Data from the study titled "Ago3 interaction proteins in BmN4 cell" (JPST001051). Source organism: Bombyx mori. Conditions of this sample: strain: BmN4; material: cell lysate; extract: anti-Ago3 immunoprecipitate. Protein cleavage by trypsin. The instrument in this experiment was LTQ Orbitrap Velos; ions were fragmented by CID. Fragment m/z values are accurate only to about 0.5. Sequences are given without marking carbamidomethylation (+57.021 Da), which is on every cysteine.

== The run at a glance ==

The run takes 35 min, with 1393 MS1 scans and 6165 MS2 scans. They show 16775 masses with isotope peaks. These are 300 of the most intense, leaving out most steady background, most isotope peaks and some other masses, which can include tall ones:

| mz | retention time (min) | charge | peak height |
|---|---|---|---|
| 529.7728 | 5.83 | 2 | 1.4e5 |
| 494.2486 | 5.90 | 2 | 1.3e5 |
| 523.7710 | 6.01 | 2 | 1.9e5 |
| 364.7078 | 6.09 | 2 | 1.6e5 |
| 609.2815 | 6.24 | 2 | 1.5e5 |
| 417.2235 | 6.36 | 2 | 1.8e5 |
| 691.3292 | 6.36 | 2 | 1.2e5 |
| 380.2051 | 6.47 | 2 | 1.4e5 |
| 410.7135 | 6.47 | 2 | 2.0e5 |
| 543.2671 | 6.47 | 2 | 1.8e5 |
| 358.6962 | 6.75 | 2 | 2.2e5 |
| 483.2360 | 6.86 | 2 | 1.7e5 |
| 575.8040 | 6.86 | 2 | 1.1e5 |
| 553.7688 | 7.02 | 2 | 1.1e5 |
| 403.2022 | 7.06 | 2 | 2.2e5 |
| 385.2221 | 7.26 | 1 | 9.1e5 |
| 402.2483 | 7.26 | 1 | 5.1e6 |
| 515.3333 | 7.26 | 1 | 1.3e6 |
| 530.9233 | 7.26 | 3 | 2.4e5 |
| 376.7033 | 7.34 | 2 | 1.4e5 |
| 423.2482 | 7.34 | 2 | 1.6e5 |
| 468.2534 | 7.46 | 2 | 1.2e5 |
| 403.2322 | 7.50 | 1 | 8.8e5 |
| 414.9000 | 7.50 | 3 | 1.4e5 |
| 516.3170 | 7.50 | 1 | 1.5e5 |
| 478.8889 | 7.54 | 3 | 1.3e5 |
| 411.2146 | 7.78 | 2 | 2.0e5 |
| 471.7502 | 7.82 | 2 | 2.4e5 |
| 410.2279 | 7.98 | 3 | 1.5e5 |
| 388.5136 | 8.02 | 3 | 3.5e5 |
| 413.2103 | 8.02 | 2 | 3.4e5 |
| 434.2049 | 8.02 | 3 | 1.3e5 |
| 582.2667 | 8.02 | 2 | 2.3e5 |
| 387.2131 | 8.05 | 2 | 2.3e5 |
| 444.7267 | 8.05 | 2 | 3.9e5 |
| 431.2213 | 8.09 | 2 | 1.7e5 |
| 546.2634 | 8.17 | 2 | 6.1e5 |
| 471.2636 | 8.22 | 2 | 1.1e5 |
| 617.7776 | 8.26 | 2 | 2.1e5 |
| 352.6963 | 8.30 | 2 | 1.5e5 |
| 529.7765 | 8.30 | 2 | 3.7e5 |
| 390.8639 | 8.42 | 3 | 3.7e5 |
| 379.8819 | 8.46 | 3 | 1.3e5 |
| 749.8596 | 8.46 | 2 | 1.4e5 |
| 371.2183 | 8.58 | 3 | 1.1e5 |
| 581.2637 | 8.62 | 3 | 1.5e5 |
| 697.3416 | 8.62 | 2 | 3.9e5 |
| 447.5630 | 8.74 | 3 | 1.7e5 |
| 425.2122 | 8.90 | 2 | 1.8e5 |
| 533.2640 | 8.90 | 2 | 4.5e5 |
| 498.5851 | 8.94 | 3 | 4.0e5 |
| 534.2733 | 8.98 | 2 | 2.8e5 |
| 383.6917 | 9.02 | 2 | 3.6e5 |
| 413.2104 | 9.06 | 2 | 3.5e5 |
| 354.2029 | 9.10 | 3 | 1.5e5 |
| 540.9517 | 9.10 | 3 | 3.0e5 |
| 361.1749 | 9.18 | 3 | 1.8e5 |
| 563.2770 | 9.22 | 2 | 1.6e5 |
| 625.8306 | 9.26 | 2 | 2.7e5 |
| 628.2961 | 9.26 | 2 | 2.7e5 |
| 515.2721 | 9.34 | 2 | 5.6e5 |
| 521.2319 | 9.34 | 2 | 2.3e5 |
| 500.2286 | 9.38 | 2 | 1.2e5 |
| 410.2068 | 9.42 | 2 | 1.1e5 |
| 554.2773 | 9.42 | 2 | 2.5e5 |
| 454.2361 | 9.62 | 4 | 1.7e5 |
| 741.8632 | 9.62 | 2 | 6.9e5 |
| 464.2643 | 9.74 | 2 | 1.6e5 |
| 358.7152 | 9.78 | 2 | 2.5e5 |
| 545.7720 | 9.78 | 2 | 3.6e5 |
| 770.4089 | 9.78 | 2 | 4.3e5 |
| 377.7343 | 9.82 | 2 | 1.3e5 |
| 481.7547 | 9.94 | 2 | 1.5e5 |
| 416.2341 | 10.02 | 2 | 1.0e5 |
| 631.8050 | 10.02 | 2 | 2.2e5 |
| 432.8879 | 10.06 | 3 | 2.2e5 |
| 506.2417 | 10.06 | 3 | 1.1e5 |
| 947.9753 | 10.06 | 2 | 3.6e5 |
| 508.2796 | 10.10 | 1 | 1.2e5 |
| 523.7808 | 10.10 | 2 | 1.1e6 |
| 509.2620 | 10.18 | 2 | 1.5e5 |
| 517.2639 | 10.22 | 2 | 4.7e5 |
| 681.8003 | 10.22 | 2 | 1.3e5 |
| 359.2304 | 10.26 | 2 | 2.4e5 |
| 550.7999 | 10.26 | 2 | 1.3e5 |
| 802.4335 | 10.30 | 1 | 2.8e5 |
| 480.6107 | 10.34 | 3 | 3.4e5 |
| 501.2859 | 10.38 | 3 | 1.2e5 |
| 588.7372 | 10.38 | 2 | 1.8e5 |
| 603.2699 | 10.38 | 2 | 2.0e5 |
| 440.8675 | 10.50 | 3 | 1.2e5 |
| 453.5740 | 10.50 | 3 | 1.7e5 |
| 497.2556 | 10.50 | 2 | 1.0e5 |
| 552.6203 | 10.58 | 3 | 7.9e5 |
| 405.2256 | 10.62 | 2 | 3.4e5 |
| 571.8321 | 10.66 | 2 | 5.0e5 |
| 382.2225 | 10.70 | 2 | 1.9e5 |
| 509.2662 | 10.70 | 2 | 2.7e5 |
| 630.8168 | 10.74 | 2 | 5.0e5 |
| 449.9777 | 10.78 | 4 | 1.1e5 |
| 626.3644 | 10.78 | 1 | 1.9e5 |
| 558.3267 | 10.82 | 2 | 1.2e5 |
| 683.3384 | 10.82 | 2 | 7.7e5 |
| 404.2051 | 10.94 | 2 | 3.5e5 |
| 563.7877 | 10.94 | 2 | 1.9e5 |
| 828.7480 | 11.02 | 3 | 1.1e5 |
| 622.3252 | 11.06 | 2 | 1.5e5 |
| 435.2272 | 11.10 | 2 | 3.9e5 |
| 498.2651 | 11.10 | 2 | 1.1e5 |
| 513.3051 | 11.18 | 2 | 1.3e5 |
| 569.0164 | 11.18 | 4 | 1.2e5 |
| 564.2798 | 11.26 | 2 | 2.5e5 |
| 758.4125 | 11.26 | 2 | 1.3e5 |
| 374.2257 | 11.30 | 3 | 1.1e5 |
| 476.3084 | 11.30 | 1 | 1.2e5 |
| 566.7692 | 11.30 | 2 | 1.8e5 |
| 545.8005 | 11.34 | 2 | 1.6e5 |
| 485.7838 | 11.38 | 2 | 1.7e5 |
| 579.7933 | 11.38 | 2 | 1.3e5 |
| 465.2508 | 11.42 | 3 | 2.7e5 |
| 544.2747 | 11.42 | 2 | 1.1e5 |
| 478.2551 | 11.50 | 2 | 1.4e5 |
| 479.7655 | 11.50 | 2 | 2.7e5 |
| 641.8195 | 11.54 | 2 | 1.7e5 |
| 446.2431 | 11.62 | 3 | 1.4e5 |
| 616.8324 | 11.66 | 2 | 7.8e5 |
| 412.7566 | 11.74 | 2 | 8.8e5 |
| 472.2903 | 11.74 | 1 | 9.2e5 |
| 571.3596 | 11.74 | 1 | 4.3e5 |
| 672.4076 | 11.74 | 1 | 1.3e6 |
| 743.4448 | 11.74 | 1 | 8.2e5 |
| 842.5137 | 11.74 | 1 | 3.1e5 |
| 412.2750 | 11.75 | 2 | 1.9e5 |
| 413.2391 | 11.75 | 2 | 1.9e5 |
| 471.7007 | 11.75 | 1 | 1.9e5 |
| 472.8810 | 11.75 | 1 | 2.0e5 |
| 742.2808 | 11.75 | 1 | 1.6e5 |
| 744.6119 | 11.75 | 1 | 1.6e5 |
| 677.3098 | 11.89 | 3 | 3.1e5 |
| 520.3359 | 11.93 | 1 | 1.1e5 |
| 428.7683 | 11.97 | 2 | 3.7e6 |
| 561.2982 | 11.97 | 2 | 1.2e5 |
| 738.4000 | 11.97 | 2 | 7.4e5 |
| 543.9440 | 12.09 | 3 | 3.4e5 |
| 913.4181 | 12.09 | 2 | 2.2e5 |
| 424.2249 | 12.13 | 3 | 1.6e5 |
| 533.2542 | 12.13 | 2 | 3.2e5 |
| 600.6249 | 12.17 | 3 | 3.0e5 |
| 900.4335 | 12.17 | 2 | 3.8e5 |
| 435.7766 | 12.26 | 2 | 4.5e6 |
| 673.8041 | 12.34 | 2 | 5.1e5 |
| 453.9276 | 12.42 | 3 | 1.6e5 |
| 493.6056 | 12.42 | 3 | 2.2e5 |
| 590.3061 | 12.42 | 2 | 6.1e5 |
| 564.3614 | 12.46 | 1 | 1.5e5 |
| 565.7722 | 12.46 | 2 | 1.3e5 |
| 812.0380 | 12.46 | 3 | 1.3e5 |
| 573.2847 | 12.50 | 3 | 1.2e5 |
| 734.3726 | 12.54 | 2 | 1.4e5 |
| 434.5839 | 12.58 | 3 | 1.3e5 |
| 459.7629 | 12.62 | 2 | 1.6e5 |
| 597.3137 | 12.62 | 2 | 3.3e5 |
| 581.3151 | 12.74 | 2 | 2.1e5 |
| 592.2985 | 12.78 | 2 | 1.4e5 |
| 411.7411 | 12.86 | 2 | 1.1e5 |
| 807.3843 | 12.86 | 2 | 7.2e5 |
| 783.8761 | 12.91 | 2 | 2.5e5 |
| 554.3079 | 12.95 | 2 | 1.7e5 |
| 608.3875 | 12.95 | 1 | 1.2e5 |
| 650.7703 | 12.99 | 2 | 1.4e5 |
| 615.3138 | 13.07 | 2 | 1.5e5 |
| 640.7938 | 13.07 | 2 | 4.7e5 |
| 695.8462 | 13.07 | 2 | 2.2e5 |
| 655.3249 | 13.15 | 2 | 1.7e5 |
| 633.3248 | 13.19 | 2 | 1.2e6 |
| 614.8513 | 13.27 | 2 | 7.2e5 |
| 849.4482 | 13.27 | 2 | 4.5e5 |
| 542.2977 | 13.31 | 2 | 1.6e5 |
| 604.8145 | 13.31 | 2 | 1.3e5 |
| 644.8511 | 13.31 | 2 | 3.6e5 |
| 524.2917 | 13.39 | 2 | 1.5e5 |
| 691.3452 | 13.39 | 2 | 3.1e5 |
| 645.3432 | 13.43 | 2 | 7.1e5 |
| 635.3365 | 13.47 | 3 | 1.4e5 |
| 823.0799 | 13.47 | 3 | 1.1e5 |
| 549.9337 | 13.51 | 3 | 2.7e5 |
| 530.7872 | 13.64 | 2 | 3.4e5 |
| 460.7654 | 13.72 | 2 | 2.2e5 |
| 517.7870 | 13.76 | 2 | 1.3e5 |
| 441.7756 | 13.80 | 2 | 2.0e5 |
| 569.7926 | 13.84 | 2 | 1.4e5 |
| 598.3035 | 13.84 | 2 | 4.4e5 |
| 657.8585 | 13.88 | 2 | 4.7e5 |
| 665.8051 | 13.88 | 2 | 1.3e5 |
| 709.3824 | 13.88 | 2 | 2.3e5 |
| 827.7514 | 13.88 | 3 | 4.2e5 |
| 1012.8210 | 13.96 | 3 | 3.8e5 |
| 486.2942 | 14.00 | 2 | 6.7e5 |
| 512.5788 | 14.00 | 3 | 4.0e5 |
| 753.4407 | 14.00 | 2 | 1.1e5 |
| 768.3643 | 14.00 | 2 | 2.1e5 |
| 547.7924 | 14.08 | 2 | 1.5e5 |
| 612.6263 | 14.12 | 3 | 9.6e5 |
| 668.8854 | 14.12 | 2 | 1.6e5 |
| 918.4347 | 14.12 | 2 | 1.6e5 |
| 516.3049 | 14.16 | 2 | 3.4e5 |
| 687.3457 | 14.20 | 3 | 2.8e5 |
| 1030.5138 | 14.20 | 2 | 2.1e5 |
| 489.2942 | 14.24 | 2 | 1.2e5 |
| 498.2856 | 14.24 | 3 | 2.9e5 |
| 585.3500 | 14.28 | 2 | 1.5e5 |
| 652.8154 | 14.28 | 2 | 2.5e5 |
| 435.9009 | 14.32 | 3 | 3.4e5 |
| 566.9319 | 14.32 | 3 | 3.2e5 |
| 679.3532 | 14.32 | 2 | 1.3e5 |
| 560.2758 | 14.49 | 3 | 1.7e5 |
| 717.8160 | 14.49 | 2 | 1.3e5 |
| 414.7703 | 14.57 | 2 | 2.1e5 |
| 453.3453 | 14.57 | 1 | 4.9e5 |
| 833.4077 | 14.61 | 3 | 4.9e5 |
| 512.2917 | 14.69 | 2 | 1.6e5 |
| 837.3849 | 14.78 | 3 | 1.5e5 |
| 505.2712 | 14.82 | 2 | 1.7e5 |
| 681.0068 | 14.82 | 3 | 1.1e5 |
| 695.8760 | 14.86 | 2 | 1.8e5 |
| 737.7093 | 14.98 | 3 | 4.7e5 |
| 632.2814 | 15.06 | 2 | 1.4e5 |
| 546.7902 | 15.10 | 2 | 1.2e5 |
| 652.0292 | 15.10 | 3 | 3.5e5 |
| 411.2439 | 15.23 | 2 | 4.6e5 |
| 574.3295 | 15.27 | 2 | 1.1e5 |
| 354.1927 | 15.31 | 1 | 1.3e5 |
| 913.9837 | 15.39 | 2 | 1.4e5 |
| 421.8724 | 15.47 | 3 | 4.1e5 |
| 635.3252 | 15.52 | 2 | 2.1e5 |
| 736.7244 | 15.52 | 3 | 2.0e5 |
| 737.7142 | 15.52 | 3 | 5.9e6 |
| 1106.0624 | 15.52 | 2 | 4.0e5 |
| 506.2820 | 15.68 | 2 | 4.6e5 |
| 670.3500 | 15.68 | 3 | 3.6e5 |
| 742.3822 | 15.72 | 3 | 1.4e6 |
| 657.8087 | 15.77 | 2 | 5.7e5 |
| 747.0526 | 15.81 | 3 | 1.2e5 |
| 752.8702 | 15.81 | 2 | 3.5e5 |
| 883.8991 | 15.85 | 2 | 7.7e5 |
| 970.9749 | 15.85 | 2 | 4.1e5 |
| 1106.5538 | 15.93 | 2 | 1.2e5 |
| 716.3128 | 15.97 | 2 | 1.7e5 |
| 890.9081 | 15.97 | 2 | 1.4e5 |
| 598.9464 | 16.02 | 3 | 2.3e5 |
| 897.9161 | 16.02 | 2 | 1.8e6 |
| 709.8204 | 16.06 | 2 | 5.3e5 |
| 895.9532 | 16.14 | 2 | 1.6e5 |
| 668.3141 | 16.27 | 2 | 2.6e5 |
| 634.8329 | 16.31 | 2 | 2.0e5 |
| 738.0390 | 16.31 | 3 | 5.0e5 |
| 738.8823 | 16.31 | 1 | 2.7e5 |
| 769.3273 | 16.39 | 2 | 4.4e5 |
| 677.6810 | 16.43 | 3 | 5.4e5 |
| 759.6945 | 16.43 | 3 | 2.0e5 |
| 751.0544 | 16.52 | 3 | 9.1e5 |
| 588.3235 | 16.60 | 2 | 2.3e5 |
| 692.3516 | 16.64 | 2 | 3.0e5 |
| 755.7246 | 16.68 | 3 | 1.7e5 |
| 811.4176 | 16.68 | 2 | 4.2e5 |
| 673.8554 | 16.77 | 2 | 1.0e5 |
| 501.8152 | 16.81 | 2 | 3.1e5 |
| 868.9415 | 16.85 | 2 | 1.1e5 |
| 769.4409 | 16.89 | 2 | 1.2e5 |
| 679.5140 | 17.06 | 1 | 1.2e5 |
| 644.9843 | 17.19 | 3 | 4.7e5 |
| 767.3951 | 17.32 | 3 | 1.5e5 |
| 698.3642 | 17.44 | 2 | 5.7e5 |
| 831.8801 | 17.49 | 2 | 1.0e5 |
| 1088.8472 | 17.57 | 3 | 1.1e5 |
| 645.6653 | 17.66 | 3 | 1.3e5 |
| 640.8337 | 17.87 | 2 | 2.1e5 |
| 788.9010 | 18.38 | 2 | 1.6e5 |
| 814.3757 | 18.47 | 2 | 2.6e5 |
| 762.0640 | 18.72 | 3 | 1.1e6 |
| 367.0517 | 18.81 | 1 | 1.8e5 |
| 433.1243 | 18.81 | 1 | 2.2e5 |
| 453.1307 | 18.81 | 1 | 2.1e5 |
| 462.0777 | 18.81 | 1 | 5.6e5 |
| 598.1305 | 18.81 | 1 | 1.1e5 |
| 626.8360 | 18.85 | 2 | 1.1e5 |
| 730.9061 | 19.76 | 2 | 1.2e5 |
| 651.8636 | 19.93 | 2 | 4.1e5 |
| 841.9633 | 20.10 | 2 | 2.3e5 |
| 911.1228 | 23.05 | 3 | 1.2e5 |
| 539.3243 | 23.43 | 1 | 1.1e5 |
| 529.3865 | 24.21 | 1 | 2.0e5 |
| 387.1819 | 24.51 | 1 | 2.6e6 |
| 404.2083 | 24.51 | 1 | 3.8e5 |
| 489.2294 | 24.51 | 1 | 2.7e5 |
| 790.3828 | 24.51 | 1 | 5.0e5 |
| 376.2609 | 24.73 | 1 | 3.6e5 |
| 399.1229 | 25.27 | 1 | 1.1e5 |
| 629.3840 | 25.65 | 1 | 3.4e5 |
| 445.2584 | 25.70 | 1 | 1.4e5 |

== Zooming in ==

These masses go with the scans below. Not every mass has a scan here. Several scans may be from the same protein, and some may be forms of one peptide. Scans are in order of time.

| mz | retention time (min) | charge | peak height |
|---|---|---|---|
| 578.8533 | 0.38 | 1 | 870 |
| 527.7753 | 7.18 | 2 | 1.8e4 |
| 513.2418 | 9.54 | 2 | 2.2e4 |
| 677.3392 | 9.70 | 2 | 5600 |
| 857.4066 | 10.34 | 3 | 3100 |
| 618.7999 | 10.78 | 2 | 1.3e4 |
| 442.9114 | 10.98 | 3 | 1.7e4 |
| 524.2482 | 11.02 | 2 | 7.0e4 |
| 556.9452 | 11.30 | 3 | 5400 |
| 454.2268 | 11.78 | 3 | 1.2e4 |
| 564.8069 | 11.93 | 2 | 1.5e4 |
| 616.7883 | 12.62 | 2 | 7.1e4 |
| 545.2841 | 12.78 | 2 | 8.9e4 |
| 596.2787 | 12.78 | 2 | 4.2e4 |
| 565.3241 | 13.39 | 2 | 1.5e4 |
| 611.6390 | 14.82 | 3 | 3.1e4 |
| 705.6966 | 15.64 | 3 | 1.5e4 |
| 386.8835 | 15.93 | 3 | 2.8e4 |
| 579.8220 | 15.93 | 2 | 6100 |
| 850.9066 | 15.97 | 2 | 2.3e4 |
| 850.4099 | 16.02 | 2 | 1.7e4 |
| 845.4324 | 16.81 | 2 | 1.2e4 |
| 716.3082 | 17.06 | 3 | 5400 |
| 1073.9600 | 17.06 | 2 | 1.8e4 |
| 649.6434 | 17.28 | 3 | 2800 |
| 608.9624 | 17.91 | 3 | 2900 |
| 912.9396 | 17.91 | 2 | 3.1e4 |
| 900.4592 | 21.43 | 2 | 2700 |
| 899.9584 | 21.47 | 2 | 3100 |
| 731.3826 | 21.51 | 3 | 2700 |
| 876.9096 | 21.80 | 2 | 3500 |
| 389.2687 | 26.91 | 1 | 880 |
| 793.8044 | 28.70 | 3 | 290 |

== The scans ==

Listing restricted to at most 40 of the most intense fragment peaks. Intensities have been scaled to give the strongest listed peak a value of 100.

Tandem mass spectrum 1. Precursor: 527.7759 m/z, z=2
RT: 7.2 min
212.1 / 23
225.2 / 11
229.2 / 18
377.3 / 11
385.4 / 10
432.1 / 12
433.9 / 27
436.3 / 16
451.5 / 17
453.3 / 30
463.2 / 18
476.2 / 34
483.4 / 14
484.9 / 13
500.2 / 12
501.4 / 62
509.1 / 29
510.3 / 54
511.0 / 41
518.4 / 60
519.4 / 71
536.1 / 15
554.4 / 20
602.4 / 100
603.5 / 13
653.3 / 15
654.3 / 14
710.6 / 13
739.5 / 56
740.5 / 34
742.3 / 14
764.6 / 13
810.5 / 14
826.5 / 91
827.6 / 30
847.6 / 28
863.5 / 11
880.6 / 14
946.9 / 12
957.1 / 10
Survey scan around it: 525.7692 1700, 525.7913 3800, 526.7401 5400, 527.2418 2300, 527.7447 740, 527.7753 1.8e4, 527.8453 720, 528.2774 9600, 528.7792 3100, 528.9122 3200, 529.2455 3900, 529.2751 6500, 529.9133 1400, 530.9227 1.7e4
Likeliest peptide: NNSHTNLVR (very strong, 99%)
Matched peaks: y5 (602.4), y7 (826.5), y4 (501.4), parent-H2O²⁺ (518.4), y6 (739.5), y6 iso1 (740.5), y7 iso1 (827.6), b4 (453.3), b2-NH3 (212.1), b5 (554.4), b2 (229.2), b4-NH3 (436.3), b8 (880.6), y4-H2O (483.4), y5 iso1 (603.5), b8-NH3 (863.5)

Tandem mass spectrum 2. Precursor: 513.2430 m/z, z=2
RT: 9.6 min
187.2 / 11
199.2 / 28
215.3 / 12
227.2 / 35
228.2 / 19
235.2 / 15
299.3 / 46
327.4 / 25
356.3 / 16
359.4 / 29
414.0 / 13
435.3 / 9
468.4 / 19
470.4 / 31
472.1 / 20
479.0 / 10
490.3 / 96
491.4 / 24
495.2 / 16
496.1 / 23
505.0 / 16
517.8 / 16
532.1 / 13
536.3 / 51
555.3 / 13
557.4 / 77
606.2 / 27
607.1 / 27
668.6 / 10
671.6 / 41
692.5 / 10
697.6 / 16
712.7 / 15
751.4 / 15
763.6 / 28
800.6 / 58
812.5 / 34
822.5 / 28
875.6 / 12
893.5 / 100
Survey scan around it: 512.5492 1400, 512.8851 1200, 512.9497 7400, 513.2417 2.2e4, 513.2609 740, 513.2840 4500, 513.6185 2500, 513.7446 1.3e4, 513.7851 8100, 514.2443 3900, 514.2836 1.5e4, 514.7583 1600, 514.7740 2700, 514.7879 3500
Likeliest peptide: unassigned

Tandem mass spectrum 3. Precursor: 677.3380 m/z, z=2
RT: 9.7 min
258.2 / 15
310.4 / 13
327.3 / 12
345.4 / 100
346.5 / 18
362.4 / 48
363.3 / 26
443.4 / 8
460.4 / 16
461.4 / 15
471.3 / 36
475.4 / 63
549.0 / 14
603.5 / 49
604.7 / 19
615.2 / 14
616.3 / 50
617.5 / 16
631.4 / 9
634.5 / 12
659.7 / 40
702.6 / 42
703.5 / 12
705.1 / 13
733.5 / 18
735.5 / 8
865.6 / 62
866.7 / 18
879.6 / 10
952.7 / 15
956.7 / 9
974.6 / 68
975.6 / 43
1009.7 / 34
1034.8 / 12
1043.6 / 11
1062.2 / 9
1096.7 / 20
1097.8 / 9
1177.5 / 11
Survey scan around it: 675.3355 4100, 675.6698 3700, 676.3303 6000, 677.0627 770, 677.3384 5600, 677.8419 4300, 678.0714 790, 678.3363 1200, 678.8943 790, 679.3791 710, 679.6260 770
Likeliest peptide: EQSGSYVQISQK (very strong, 99%)
Matched peaks: b3 (345.4), b9-H2O (974.6), y4 (475.4), y7 (865.6), y5 (603.5), y3 (362.4), b9-H2O iso1 (975.6), y6 (702.6), b5-H2O (471.3), y9 (1009.7), y10 (1096.7), y5 iso1 (604.7), b7-H2O (733.5), y7 iso1 (866.7), y8 (952.7), b2 (258.2), y10²⁺ (549.0), b3-H2O (327.3), y6 iso1 (703.5), b6-H2O (634.5), b8 (879.6), y10 iso1 (1097.8)

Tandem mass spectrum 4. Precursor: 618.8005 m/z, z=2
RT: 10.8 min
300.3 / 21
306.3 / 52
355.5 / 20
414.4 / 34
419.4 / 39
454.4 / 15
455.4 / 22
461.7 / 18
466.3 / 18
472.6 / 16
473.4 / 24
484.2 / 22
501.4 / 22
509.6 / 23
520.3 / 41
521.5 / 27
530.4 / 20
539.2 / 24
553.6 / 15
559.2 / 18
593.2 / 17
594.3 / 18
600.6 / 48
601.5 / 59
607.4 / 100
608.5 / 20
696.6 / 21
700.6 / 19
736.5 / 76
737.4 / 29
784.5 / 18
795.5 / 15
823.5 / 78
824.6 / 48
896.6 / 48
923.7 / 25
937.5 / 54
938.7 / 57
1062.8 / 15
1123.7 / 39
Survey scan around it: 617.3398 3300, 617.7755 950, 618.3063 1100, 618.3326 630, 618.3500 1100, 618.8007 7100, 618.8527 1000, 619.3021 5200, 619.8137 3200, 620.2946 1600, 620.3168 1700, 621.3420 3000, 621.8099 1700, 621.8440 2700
Likeliest peptide: LGENSESTIMR (very strong, 99%)
Matched peaks: y5 (607.4), y7 (823.5), y6 (736.5), y8 (937.5), y2 (306.3), y7 iso1 (824.6), y4 (520.3), y10 (1123.7), y3 (419.4), b4 (414.4), y6 iso1 (737.4), a5 (473.4), b5 (501.4), b3 (300.3), y5 iso1 (608.5)

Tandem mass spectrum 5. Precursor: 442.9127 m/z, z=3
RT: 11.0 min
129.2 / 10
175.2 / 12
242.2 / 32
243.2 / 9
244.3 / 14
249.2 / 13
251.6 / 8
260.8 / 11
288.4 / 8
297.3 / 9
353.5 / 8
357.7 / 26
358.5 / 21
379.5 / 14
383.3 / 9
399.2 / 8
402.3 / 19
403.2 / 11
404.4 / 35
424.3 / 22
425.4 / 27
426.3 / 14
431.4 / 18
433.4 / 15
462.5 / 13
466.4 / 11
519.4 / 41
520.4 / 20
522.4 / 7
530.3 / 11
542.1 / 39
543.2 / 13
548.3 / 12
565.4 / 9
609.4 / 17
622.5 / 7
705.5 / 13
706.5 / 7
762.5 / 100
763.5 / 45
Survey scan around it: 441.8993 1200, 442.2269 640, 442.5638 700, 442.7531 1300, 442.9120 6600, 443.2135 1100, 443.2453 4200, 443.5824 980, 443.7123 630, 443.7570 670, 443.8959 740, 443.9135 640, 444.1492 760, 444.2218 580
Likeliest peptide: KLHSVGWDGTVK (very strong, 99%)
Matched peaks: y7 (762.5), y7 iso1 (763.5), y5 (519.4), y4 (404.4), b2 (242.2), y8²⁺ (431.4), b3 (379.5), b8²⁺ (462.5), y6 (705.5), b4 (466.4), y1-H2O (129.2), b5 (565.4), y6²⁺ (353.5), y6 iso1 (706.5), b6 (622.5)

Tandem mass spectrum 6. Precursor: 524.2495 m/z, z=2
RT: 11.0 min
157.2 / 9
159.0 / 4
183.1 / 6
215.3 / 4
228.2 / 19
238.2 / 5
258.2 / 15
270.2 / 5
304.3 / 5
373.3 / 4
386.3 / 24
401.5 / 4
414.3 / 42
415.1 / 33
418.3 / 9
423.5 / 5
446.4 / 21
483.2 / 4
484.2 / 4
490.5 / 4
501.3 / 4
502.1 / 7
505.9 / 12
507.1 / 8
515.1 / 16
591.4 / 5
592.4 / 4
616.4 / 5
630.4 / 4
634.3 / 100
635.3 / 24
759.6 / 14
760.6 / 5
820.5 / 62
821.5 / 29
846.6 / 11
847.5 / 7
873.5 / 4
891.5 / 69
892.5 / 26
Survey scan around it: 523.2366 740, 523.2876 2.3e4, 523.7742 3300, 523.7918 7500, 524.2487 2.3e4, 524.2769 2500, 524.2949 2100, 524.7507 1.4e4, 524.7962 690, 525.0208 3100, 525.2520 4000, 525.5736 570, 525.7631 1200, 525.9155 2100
Likeliest peptide: GVAWDTNER (strong, 90%)
Matched peaks: y5 (634.3), y7 (891.5), y6 (820.5), b4 (414.3), y6 iso1 (821.5), y7 iso1 (892.5), y5 iso1 (635.3), a4 (386.3), y7²⁺ (446.4), b3 (228.2), parent-H2O²⁺ (515.1), y3 (418.3), b2 (157.2), y5-H2O (616.4), y2 (304.3), W immonium (159.0), b6 (630.4)

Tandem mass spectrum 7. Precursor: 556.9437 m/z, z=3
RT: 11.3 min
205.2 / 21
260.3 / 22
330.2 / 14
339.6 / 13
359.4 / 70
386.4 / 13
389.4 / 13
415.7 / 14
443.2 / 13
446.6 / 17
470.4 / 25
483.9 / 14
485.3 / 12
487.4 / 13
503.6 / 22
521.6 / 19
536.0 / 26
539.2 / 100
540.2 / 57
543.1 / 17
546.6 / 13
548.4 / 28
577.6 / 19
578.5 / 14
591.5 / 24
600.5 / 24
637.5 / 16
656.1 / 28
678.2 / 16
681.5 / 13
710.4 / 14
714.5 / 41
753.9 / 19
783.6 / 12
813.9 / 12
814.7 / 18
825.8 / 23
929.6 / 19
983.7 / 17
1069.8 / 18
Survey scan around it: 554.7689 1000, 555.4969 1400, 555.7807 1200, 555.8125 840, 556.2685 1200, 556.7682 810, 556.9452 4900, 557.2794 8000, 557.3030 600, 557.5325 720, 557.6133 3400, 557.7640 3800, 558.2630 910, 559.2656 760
Likeliest peptide: GFVHHYDVNIQPDK (very strong, 98%)
Matched peaks: y3 (359.4), y6 (714.5), b11²⁺ (656.1), y5 (600.5), b2 (205.2), y9²⁺ (546.6), y4 (487.4)

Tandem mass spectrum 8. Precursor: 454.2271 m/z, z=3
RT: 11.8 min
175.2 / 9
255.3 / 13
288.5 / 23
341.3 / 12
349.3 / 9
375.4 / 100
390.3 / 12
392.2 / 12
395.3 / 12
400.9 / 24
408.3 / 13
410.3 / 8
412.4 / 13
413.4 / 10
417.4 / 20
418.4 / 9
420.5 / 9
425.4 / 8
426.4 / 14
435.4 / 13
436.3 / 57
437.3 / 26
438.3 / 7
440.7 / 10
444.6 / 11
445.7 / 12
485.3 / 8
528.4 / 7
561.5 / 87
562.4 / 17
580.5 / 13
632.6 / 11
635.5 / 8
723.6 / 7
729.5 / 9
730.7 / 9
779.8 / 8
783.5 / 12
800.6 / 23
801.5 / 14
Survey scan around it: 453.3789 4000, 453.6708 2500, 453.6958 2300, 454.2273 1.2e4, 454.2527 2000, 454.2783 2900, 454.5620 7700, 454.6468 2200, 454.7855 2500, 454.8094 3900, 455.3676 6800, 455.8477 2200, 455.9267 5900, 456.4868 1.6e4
Likeliest peptide: KNQEDNAWSIR (strong, 85%); alternatively something else (very weak, 15%)
Matched peaks: y3 (375.4), y4 (561.5), b7²⁺ (400.9), y2 (288.5), b7 (800.6), y4 iso1 (562.4), b7 iso1 (801.5), y5 (632.6), y1 (175.2), b6 (729.5), b9-H2O²⁺ (528.4)

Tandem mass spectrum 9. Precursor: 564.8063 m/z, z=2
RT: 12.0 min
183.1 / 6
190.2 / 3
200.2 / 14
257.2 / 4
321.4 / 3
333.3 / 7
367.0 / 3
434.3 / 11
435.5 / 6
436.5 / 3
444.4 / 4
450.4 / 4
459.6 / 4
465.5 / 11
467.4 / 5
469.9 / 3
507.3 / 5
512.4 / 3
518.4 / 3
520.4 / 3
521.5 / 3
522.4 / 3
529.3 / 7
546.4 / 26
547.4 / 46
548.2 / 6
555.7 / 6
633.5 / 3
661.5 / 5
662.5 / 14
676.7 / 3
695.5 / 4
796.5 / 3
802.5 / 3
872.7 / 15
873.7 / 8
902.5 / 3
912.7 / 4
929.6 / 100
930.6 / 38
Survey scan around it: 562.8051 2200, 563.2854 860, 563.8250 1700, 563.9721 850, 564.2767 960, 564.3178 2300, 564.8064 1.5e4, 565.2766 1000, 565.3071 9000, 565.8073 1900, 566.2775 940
Likeliest peptide: AQGPIDLTGTR (very strong, 99%)
Matched peaks: y9 (929.6), y5 (547.4), y9 iso1 (930.6), y8 (872.7), b2 (200.2), y6 (662.5), y9²⁺ (465.5), y4 (434.3), y8 iso1 (873.7), y3 (333.3), y5 iso1 (548.2), b2-NH3 (183.1), b5 (467.4), b7 (695.5), b5-NH3 (450.4), b3 (257.2), y9-NH3 (912.7), b8 (796.5)

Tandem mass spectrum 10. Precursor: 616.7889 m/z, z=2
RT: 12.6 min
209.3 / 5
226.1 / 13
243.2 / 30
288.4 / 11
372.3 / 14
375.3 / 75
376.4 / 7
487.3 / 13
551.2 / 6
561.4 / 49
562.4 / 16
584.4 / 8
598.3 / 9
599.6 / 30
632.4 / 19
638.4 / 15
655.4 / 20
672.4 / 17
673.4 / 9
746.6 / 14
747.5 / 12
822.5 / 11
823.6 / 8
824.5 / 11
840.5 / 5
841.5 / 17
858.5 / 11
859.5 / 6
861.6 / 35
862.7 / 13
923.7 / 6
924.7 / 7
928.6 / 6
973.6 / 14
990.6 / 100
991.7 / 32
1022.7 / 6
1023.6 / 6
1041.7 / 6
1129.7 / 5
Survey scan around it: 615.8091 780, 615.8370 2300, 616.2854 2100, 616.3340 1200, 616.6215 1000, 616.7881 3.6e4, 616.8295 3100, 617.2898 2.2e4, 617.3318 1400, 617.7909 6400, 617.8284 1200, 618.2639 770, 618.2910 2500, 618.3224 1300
Relative to scan 8, the neutral mass is about 128.10 Da lighter. Shared peaks include scan 8's y2, y3, y4 and y5. Shifted by that mass: scan 8's b7 to 672.4 (b6 here).
Likeliest peptide: NQEDNAWSIR (very strong, 99%)
Matched peaks: y8 (990.6), y3 (375.3), y4 (561.4), y7 (861.6), y8 iso1 (991.7), b2 (243.2), b6-NH3 (655.4), y5 (632.4), b6 (672.4), b7-NH3 (841.5), y4 iso1 (562.4), b3 (372.3), y8-NH3 (973.6), y6 (746.6), y7 iso1 (862.7), b2-NH3 (226.1), b4 (487.3), y2 (288.4), b7 (858.5), b6 iso1 (673.4), b5-NH3 (584.4), y3 iso1 (376.4), b8-NH3 (928.6), b7 iso1 (859.5), b7-H2O (840.5)

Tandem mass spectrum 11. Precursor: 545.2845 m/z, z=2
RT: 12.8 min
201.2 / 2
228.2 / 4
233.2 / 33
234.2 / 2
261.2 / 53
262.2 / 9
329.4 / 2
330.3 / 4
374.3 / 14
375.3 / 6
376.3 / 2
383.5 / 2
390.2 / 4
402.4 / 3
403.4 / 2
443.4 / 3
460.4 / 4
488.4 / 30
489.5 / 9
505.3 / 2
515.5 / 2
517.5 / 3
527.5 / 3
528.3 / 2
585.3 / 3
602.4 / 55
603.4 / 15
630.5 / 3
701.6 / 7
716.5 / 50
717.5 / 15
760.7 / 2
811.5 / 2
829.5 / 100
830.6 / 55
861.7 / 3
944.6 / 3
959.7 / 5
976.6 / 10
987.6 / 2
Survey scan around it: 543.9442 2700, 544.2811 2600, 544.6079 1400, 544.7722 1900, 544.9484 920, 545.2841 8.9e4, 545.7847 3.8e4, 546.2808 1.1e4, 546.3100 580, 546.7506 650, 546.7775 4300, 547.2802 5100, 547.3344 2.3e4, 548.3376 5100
Likeliest peptide: IFLNPENDK (very strong, 99%)
Matched peaks: y7 (829.5), y5 (602.4), y7 iso1 (830.6), b2 (261.2), y6 (716.5), a2 (233.2), b4 (488.4), y5 iso1 (603.4), y6 iso1 (717.5), b3 (374.3), y8 (976.6), b4 iso1 (489.5), y8-NH3 (959.7), a4 (460.4), y3 (376.3), y4 (505.3)

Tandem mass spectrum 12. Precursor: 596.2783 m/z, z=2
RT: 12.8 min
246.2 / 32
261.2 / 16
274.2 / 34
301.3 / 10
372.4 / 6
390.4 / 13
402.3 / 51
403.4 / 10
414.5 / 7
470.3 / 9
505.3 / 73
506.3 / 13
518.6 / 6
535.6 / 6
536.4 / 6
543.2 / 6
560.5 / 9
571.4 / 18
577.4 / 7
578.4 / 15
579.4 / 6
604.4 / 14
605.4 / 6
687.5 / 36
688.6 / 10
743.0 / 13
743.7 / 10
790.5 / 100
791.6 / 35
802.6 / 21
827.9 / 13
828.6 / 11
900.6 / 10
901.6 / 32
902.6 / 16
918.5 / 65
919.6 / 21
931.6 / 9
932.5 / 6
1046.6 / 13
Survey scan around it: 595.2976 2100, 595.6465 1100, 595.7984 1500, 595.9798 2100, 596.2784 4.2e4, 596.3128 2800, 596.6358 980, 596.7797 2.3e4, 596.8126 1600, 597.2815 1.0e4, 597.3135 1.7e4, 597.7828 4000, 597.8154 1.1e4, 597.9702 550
Likeliest peptide: CLQWVDENK (very strong, 99%)
Matched peaks: y6 (790.5), y4 (505.3), y7 (918.5), b3 (402.3), b5 (687.5), y6 iso1 (791.6), b2 (274.2), y7-NH3 (901.6), a2 (246.2), y7 iso1 (919.6), b6 (802.6), b4-NH3 (571.4), y7-NH3 iso1 (902.6), y2 (261.2), y5 (604.4), y3 (390.4), y4 iso1 (506.3), y7-H2O (900.6), b3 iso1 (403.4), b5 iso1 (688.6), b7 (931.6), b7 iso1 (932.5), y3-H2O (372.4), y5 iso1 (605.4)

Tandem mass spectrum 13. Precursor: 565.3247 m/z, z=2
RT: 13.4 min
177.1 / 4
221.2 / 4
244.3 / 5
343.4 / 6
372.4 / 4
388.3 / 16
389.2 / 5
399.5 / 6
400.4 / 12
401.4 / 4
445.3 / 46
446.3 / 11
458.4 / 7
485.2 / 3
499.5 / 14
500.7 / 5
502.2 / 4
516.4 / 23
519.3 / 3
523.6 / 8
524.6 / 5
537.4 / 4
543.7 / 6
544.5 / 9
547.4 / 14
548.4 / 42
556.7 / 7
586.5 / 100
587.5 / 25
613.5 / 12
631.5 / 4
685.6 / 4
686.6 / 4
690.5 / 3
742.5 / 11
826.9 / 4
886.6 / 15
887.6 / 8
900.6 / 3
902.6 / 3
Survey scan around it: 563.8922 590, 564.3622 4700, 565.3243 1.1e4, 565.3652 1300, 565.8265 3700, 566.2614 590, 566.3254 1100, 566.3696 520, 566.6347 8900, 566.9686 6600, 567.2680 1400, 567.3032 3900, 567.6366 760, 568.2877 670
Likeliest peptide: [Gln->pyro-Glu]-QIYGVSVRPK (very strong, 99%)
Matched peaks: y5 (586.5), b4 (445.3), y5 iso1 (587.5), a5 (516.4), b3 (388.3), b8 (886.6), y4 (499.5), y3 (400.4), b6-H2O (613.5), y7 (742.5), b4 iso1 (446.3), b5 (544.5), y6²⁺ (343.4), b3 iso1 (389.2), y2 (244.3), y6 (685.6), b6 (631.5), y3 iso1 (401.4)

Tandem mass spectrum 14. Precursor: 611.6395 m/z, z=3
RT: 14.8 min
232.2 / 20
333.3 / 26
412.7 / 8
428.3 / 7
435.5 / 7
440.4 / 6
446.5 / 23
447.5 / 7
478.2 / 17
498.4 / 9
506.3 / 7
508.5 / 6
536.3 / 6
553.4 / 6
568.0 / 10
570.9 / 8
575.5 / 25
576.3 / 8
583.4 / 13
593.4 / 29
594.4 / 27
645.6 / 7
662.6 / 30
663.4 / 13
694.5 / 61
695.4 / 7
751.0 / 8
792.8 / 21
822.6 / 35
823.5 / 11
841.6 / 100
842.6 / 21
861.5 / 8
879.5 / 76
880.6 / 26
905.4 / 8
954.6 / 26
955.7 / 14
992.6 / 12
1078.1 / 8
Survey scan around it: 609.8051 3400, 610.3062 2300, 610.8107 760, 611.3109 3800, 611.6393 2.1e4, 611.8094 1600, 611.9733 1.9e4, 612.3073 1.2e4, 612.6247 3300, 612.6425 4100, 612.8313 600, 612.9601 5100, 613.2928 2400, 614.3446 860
Likeliest peptide: IHADGTVFIGCSELTGR (very strong, 99%)
Matched peaks: b8 (841.6), y8 (879.5), b7 or b13²⁺ (694.5), y7 (822.6), y6 (662.6), b9 (954.6), y8 iso1 (880.6), y3 (333.3), y5 (575.5), y4 (446.5), b8 iso1 (842.6), y2 (232.2), b9²⁺ (478.2), b9 iso1 (955.7), y6 iso1 (663.4), y9 (992.6), y7 iso1 (823.5), y8-H2O (861.5), b8-H2O²⁺ (412.7), b14²⁺ (751.0), y4-H2O (428.3), y6-NH3 (645.6), y4 iso1 (447.5), b10²⁺ (506.3), y8²⁺ (440.4)

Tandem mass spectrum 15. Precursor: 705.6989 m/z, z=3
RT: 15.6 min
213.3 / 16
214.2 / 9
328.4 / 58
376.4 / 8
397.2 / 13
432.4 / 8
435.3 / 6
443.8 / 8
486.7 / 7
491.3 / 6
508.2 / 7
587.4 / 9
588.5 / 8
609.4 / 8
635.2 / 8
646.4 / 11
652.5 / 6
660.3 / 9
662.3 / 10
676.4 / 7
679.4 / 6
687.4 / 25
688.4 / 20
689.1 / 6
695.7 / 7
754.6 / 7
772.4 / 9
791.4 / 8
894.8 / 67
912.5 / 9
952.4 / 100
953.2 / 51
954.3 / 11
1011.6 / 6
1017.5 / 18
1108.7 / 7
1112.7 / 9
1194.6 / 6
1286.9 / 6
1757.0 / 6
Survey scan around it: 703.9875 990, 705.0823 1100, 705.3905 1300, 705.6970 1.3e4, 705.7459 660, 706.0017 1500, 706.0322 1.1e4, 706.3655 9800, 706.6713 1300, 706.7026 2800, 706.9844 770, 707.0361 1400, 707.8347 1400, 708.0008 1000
Likeliest peptide: VIDPALYVARPEDEDLGDK (strong, 90%)
Matched peaks: y17²⁺ (952.4), y16²⁺ (894.8), b3 (328.4), y9 (1017.5), b2 or b4²⁺ (213.3), a4 (397.2), y10²⁺ (587.4), b7 (772.4), y4 (432.4), y17³⁺ (635.2), y7 (791.4), b6 (609.4), y6 (676.4)

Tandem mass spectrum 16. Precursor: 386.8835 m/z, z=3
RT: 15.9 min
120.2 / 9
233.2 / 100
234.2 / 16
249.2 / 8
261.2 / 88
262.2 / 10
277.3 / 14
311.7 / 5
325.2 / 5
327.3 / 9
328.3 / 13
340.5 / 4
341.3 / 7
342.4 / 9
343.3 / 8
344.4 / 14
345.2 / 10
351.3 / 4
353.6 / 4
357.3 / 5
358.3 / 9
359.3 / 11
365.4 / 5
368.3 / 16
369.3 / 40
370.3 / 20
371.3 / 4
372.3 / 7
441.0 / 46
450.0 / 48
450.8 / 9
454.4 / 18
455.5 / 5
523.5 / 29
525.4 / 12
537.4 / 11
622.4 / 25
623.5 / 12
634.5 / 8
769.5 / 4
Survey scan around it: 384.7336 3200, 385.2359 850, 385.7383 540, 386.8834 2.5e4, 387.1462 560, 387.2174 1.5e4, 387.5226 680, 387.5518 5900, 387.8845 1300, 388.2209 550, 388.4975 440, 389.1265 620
Likeliest peptide: LFEFPAAVHK (very strong, 99%)
Matched peaks: a2 (233.2), b2 (261.2), y8²⁺ (450.0), y8-H2O²⁺ (441.0), y9²⁺ (523.5), y6 (622.4), y4 (454.4), b6-H2O²⁺ (344.4), y5 (525.4), y6 iso1 (623.5), b4 (537.4), F immonium (120.2), b5 (634.5), b3-H2O (372.3), y3-H2O (365.4), y6²⁺ (311.7), y4 iso1 (455.5), y7 (769.5)

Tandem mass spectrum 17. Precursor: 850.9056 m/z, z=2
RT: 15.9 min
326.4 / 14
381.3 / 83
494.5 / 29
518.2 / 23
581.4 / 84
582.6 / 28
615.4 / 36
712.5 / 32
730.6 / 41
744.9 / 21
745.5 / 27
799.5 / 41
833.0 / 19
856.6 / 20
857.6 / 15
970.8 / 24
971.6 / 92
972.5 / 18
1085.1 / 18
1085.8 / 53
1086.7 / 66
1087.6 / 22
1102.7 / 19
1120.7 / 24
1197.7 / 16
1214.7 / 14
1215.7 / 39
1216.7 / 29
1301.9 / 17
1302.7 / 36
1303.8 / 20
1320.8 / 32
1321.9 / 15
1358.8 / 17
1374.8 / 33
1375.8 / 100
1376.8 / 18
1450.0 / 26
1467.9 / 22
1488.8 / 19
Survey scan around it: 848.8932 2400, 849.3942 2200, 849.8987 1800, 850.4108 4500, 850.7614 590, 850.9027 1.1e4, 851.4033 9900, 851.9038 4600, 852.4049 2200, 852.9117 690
Likeliest peptide: VIICEDN[Deamidated]GSMSIFSK (strong, 95%)
Matched peaks: y12 (1375.8), y9 (971.6), y5 (581.4), y3 (381.3), y10 (1086.7), y7 (799.5), b6 (730.6), y11 (1215.7), b5 (615.4), b12-H2O (1302.7), y6 (712.5), b12 (1320.8), y4 (494.5), y11 iso1 (1216.7), y5 iso1 (582.6), b10 (1120.7), y10 iso1 (1087.6), b13 (1467.9), y13²⁺ (744.9), y8 (856.6), b12-H2O iso1 (1303.8), b10-H2O (1102.7), y13 (1488.8), y9 iso1 (972.5), y12 iso1 (1376.8), y12-NH3 (1358.8), y11-H2O (1197.7), b12 iso1 (1321.9), b3 (326.4)

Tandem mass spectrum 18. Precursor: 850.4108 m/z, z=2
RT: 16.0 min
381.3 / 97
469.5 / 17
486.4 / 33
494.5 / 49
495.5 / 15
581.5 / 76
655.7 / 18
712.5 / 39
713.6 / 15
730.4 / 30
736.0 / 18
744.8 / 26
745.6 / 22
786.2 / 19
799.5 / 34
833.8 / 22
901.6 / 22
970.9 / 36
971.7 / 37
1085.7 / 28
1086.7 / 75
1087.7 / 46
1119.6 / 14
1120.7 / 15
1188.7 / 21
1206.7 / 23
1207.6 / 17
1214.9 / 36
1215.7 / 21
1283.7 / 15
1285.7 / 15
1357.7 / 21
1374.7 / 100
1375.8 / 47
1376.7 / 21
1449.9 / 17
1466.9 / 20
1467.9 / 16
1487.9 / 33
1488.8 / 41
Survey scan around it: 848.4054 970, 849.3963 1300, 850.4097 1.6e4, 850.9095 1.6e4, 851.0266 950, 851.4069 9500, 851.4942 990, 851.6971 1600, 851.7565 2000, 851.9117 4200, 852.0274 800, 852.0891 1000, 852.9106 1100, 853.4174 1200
Against scan 17, this peptide measures about 0.99 Da lighter. Shared peaks include scan 17's b6, y3, y4, y5, y6, y7 and y13²⁺.
Likeliest peptide: VIICEDNGSMSIFSK (very strong, 99%)
Matched peaks: y12 (1374.7), y3 (381.3), y5 (581.5), y4 (494.5), y12 iso1 (1375.8), y6 (712.5), y11 (1214.9), y9 (970.9), y7 (799.5), y13 (1487.9), b4 (486.4), b6 (730.4), y10 (1085.7), y13²⁺ (744.8), b11 (1206.7), b8 (901.6), y12-NH3 (1357.7), b11-H2O (1188.7), b13 (1466.9), b11 iso1 (1207.6), b13-NH3 (1449.9), b13 iso1 (1467.9), y4 iso1 (495.5), y6 iso1 (713.6), b10 (1119.6)

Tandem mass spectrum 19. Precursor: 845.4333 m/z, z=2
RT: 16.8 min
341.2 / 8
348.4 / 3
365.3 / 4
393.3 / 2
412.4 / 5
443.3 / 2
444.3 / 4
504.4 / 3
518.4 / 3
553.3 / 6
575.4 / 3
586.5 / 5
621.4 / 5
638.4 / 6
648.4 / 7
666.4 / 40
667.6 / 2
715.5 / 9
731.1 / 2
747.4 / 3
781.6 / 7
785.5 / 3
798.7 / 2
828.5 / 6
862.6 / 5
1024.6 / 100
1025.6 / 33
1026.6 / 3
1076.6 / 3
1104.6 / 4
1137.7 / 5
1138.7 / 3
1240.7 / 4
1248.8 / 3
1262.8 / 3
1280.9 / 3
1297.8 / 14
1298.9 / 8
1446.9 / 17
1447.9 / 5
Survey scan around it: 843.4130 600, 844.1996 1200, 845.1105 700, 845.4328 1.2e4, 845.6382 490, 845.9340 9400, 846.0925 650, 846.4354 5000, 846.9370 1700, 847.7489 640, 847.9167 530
Likeliest peptide: TGAYCIPVLEQVDPK (very strong, 99%)
Matched peaks: y9 (1024.6), b6 (666.4), y9 iso1 (1025.6), b13 (1446.9), y11 (1297.8), y6 (715.5), y11 iso1 (1298.9), y3-H2O (341.2), b6-H2O (648.4), y7 (828.5), a6 (638.4), b5 (553.3), y5 (586.5), b8 (862.6), b13 iso1 (1447.9), y10 (1137.7), b10 (1104.6), a4 (365.3), y11-NH3 (1280.9), a10 (1076.6), y10 iso1 (1138.7), b6 iso1 (667.6), b4 (393.3), y12²⁺ (731.1)

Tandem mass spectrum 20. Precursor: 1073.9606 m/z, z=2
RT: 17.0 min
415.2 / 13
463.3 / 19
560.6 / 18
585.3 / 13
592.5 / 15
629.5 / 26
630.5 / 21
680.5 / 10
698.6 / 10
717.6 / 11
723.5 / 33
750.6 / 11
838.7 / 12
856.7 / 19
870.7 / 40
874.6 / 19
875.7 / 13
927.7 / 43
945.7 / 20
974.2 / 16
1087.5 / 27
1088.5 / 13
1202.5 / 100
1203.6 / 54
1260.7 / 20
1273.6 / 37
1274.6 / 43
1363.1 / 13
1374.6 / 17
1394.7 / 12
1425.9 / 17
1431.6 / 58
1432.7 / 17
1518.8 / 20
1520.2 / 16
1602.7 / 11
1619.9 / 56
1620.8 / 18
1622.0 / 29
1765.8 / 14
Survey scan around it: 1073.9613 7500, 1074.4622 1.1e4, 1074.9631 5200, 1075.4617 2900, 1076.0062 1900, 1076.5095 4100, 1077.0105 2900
Likeliest peptide: DLWLTSGTADGCFMENSDK (very strong, 99%)
Matched peaks: y10 (1202.5), y13 (1431.6), y15 (1619.9), y10 iso1 (1203.6), b9-H2O (927.7), y7 (870.7), y11 (1273.6), y6 (723.5), y9 (1087.5), b5 (629.5), y14 (1518.8), b9 (945.7), y4 (463.3), b8 (874.6), y15 iso1 (1620.8), y12 (1374.6), y13 iso1 (1432.7), y5 (592.5), b8 iso1 (875.7), y9 iso1 (1088.5), y15-NH3 (1602.7), b6-H2O (698.6)

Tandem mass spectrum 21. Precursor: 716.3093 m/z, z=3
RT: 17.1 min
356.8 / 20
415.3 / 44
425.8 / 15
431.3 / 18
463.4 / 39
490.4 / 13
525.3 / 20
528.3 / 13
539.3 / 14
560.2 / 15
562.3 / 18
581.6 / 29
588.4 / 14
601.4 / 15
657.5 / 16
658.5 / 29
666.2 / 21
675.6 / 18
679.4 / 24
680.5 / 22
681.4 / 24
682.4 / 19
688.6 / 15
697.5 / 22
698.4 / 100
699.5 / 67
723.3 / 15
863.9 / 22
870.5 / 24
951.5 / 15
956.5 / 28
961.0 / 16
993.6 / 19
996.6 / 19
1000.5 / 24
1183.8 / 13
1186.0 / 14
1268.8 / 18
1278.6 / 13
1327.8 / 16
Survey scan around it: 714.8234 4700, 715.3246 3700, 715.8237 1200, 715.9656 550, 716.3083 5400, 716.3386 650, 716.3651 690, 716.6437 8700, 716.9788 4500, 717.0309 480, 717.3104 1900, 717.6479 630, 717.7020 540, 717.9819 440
Same neutral mass as scan 20, in a different charge state and at about the same time. Shared peaks include that scan's y4, y6 and y7.
Likeliest peptide: DLWLTSGTADGCFMENSDK (strong, 90%)
Matched peaks: b6-H2O (698.4), b3 (415.3), y4 (463.4), y7 (870.5), y6 (723.3), b4 (528.3)

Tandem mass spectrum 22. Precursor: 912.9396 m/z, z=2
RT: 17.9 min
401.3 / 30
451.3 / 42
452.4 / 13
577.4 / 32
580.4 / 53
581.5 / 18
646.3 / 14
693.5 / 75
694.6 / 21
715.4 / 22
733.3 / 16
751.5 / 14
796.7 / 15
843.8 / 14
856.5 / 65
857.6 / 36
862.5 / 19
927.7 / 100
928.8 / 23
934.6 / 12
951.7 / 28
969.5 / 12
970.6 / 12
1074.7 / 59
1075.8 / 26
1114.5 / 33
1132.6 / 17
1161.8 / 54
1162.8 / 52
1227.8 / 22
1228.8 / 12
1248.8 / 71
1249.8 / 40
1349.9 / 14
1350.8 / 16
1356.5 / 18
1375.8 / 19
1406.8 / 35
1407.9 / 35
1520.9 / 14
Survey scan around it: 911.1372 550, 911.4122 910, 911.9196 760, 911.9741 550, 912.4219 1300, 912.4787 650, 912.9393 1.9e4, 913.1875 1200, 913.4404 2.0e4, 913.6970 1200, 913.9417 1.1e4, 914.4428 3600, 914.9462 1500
Likeliest peptide: TDTTGTSSFAYLEYIR (very strong, 99%)
Matched peaks: y7 (927.7), y5 (693.5), y10 (1248.8), y6 (856.5), y8 (1074.7), y9 (1161.8), y4 (580.4), y3 (451.3), y10 iso1 (1249.8), y6 iso1 (857.6), y12 iso1 (1407.9), y12 (1406.8), b6 (577.4), b4-H2O (401.3), b10-H2O (951.7), y8 iso1 (1075.8), y7 iso1 (928.8), b12-H2O (1227.8), y5 iso1 (694.6), y15²⁺ (862.5), b11 (1132.6), b8-H2O (733.3), b7-H2O (646.3), y11 (1349.9), b8 (751.5), y3 iso1 (452.4), b10 (969.5), b12-H2O iso1 (1228.8)

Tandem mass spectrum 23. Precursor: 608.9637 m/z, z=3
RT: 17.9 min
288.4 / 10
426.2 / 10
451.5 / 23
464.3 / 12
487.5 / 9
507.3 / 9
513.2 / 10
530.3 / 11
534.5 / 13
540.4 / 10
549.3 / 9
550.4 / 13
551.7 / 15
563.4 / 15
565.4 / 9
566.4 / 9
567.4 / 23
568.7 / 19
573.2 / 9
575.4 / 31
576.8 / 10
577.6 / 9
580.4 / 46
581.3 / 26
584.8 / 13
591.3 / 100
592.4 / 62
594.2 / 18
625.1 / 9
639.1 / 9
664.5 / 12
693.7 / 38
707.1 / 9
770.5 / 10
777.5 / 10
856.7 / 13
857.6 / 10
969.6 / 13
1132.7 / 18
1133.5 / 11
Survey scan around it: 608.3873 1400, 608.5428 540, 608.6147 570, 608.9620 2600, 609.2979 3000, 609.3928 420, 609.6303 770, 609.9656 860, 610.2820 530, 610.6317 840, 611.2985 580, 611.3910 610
Same neutral mass as scan 22, in a different charge state and at about the same time. Recurring here: that scan's b10, b11, y3, y4, y5 and y6.
Likeliest peptide: TDTTGTSSFAYLEYIR (very strong, 99%)
Matched peaks: y4 (580.4), y5 (693.7), y3 (451.5), b11 (1132.7), b10 (969.6), y6 (856.7), b7 (664.5), y2 (288.4), y10²⁺ (625.1)

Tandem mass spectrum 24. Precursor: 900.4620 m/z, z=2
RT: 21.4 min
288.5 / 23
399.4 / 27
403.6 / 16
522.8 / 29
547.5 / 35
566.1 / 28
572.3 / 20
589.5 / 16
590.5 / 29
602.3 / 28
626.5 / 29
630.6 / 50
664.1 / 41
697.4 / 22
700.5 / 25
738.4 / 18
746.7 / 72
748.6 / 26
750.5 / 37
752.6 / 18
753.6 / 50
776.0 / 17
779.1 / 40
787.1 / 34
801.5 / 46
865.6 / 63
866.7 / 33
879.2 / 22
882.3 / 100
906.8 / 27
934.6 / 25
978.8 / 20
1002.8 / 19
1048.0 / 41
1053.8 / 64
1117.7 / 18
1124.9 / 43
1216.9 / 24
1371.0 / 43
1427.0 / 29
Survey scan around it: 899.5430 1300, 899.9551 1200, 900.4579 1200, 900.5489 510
Likeliest peptide: LLFGDEAGMLYSVDIR at M+1 (very strong, 99%)
Matched peaks: b7 (746.7), y9 (1053.8), y7 (865.6), y10 (1124.9), b10 (1048.0), y14²⁺ (787.1), y7 iso1 (866.7), b9 (934.6), y2 (288.5), y8-H2O (978.8), y6 (752.6), y3 or a4 (403.6), y5 (589.5)

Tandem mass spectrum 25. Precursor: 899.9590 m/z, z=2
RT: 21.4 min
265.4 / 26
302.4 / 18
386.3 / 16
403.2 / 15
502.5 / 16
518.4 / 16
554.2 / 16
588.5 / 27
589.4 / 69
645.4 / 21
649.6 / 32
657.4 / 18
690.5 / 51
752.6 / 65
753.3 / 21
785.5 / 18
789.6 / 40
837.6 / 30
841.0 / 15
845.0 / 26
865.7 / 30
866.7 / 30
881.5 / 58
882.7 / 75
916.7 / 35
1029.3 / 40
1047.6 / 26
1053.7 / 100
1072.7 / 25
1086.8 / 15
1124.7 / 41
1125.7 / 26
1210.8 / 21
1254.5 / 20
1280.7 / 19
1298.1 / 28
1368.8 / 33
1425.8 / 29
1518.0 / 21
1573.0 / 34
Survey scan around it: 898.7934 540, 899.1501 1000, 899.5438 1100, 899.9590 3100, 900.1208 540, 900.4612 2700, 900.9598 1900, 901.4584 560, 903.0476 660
Likeliest peptide: LLFGDEAGMLYSVDIR (very strong, 99%)
Matched peaks: y9 (1053.7), y5 (589.4), y6 (752.6), y10 (1124.7), y14 (1573.0), y12 (1368.8), y7 (865.7), y13 (1425.8), b10 (1047.6), y10 iso1 (1125.7), b11 (1210.8), b8-H2O (785.5), b6-H2O (657.4), y10-H2O²⁺ (554.2), y3-NH3 (386.3), y4 (502.5), a5 or y9-H2O²⁺ (518.4), y3 (403.2)

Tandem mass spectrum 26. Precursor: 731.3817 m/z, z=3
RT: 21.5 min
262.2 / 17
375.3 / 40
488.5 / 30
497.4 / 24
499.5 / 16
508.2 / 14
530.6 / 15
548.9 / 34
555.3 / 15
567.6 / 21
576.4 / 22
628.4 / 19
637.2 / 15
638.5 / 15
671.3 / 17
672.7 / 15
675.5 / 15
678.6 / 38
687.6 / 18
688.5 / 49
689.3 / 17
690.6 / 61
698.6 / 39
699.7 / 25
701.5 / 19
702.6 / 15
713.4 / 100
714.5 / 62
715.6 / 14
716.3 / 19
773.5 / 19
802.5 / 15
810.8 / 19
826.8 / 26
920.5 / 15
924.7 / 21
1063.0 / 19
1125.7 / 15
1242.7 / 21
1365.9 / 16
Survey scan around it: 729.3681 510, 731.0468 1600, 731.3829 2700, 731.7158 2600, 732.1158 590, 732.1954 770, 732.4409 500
Likeliest peptide: unknown

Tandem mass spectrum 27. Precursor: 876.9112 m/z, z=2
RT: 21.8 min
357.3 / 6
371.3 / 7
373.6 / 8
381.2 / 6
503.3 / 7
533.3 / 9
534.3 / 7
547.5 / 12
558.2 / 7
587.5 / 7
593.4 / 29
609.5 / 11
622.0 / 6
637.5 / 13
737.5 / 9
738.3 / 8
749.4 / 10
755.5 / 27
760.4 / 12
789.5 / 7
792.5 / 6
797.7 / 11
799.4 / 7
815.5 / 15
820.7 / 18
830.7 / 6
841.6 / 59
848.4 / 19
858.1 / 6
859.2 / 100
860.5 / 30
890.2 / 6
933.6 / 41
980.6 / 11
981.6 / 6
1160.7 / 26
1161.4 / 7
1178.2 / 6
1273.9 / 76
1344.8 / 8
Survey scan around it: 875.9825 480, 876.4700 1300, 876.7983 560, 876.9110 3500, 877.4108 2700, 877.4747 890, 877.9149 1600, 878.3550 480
Likeliest peptide: ESVSQEICNLLADQF (moderate, 65%); alternatively something else (very weak, 35%)
Matched peaks: b11 (1273.9), b8 (933.6), y5 (593.4), b7-H2O (755.5), b10 (1160.7), y7 (820.7), y8 (980.6), b12 (1344.8), a5 (503.3), y8 iso1 (981.6)

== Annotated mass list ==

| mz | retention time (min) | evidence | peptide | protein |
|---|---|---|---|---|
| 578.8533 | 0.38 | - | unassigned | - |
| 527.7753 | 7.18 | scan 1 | NNSHTNLVR | Methylosome protein 50 (A0A8R2AGF2) |
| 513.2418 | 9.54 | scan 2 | unassigned | - |
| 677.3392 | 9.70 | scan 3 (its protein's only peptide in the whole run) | EQSGSYVQISQK | K Homology domain-containing protein (A0A8R2G879) (rests on one peptide) |
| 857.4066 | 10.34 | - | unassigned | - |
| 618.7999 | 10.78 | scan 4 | LGENSESTIMR | TAR DNA-binding protein 43 (A0A8R1WIN6) |
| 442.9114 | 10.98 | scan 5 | KLHSVGWDGTVK | Methylosome protein 50 (A0A8R2AGF2) |
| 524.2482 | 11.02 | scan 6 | GVAWDTNER | Methylosome protein 50 (A0A8R2AGF2) |
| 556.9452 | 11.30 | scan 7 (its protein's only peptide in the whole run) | GFVHHYDVNIQPDK | Ago1 (rests on one peptide) |
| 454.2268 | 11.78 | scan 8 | KNQEDNAWSIR | Methylosome protein 50 (A0A8R2AGF2) |
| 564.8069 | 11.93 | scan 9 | AQGPIDLTGTR | AP-2 complex subunit alpha (A0A8R1WR37) |
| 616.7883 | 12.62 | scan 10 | NQEDNAWSIR | Methylosome protein 50 (A0A8R2AGF2) |
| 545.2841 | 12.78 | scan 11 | IFLNPENDK | Methylosome protein 50 (A0A8R2AGF2) |
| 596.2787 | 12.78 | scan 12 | CLQWVDENK | Methylosome protein 50 (A0A8R2AGF2) |
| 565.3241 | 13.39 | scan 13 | [Gln->pyro-Glu]-QIYGVSVRPK | Methylosome protein 50 (A0A8R2AGF2) |
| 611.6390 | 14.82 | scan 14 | IHADGTVFIGCSELTGR | Methylosome protein 50 (A0A8R2AGF2) |
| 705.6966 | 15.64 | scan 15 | VIDPALYVARPEDEDLGDK | RNA helicase (A0A8R2LZM7) |
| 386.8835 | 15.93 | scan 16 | LFEFPAAVHK | Methylosome protein 50 (A0A8R2AGF2) |
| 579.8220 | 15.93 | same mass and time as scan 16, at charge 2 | LFEFPAAVHK | Methylosome protein 50 (A0A8R2AGF2) |
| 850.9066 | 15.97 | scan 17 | VIICEDN[Deamidated]GSMSIFSK | Methylosome protein 50 (A0A8R2AGF2) |
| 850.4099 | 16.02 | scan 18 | VIICEDNGSMSIFSK | Methylosome protein 50 (A0A8R2AGF2) |
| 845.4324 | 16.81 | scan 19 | TGAYCIPVLEQVDPK | RNA helicase (A0A8R2LZM7) |
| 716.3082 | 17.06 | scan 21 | DLWLTSGTADGCFMENSDK | Methylosome protein 50 (A0A8R2AGF2) |
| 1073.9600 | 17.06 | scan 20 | DLWLTSGTADGCFMENSDK | Methylosome protein 50 (A0A8R2AGF2) |
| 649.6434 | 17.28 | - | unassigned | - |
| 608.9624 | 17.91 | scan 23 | TDTTGTSSFAYLEYIR | Methylosome protein 50 (A0A8R2AGF2) |
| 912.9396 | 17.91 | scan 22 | TDTTGTSSFAYLEYIR | Methylosome protein 50 (A0A8R2AGF2) |
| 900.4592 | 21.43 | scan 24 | LLFGDEAGMLYSVDIR at M+1 | Methylosome protein 50 (A0A8R2AGF2) |
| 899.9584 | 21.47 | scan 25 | LLFGDEAGMLYSVDIR | Methylosome protein 50 (A0A8R2AGF2) |
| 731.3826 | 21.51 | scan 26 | unassigned | - |
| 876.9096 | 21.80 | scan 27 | ESVSQEICNLLADQF (uncertain) | AP-2 complex subunit alpha (A0A8R1WR37), if the peptide is right |
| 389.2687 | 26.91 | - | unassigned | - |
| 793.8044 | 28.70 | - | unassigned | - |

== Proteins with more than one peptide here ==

- Scans 1, 5, 6, 8, 10, 11, 12, 13, 14, 16, 17, 18, 20, 21, 22, 23, 24 and 25: 14 peptides of Methylosome protein 50 (A0A8R2AGF2). These scans cover residues 19-51, 75-119, 174-183, 220-244, 252-270 and 297-326 of its 333 residues.
- Scans 15 and 19: 2 peptides of RNA helicase (A0A8R2LZM7). These scans cover residues 108-122 and 423-441 of its 441 residues.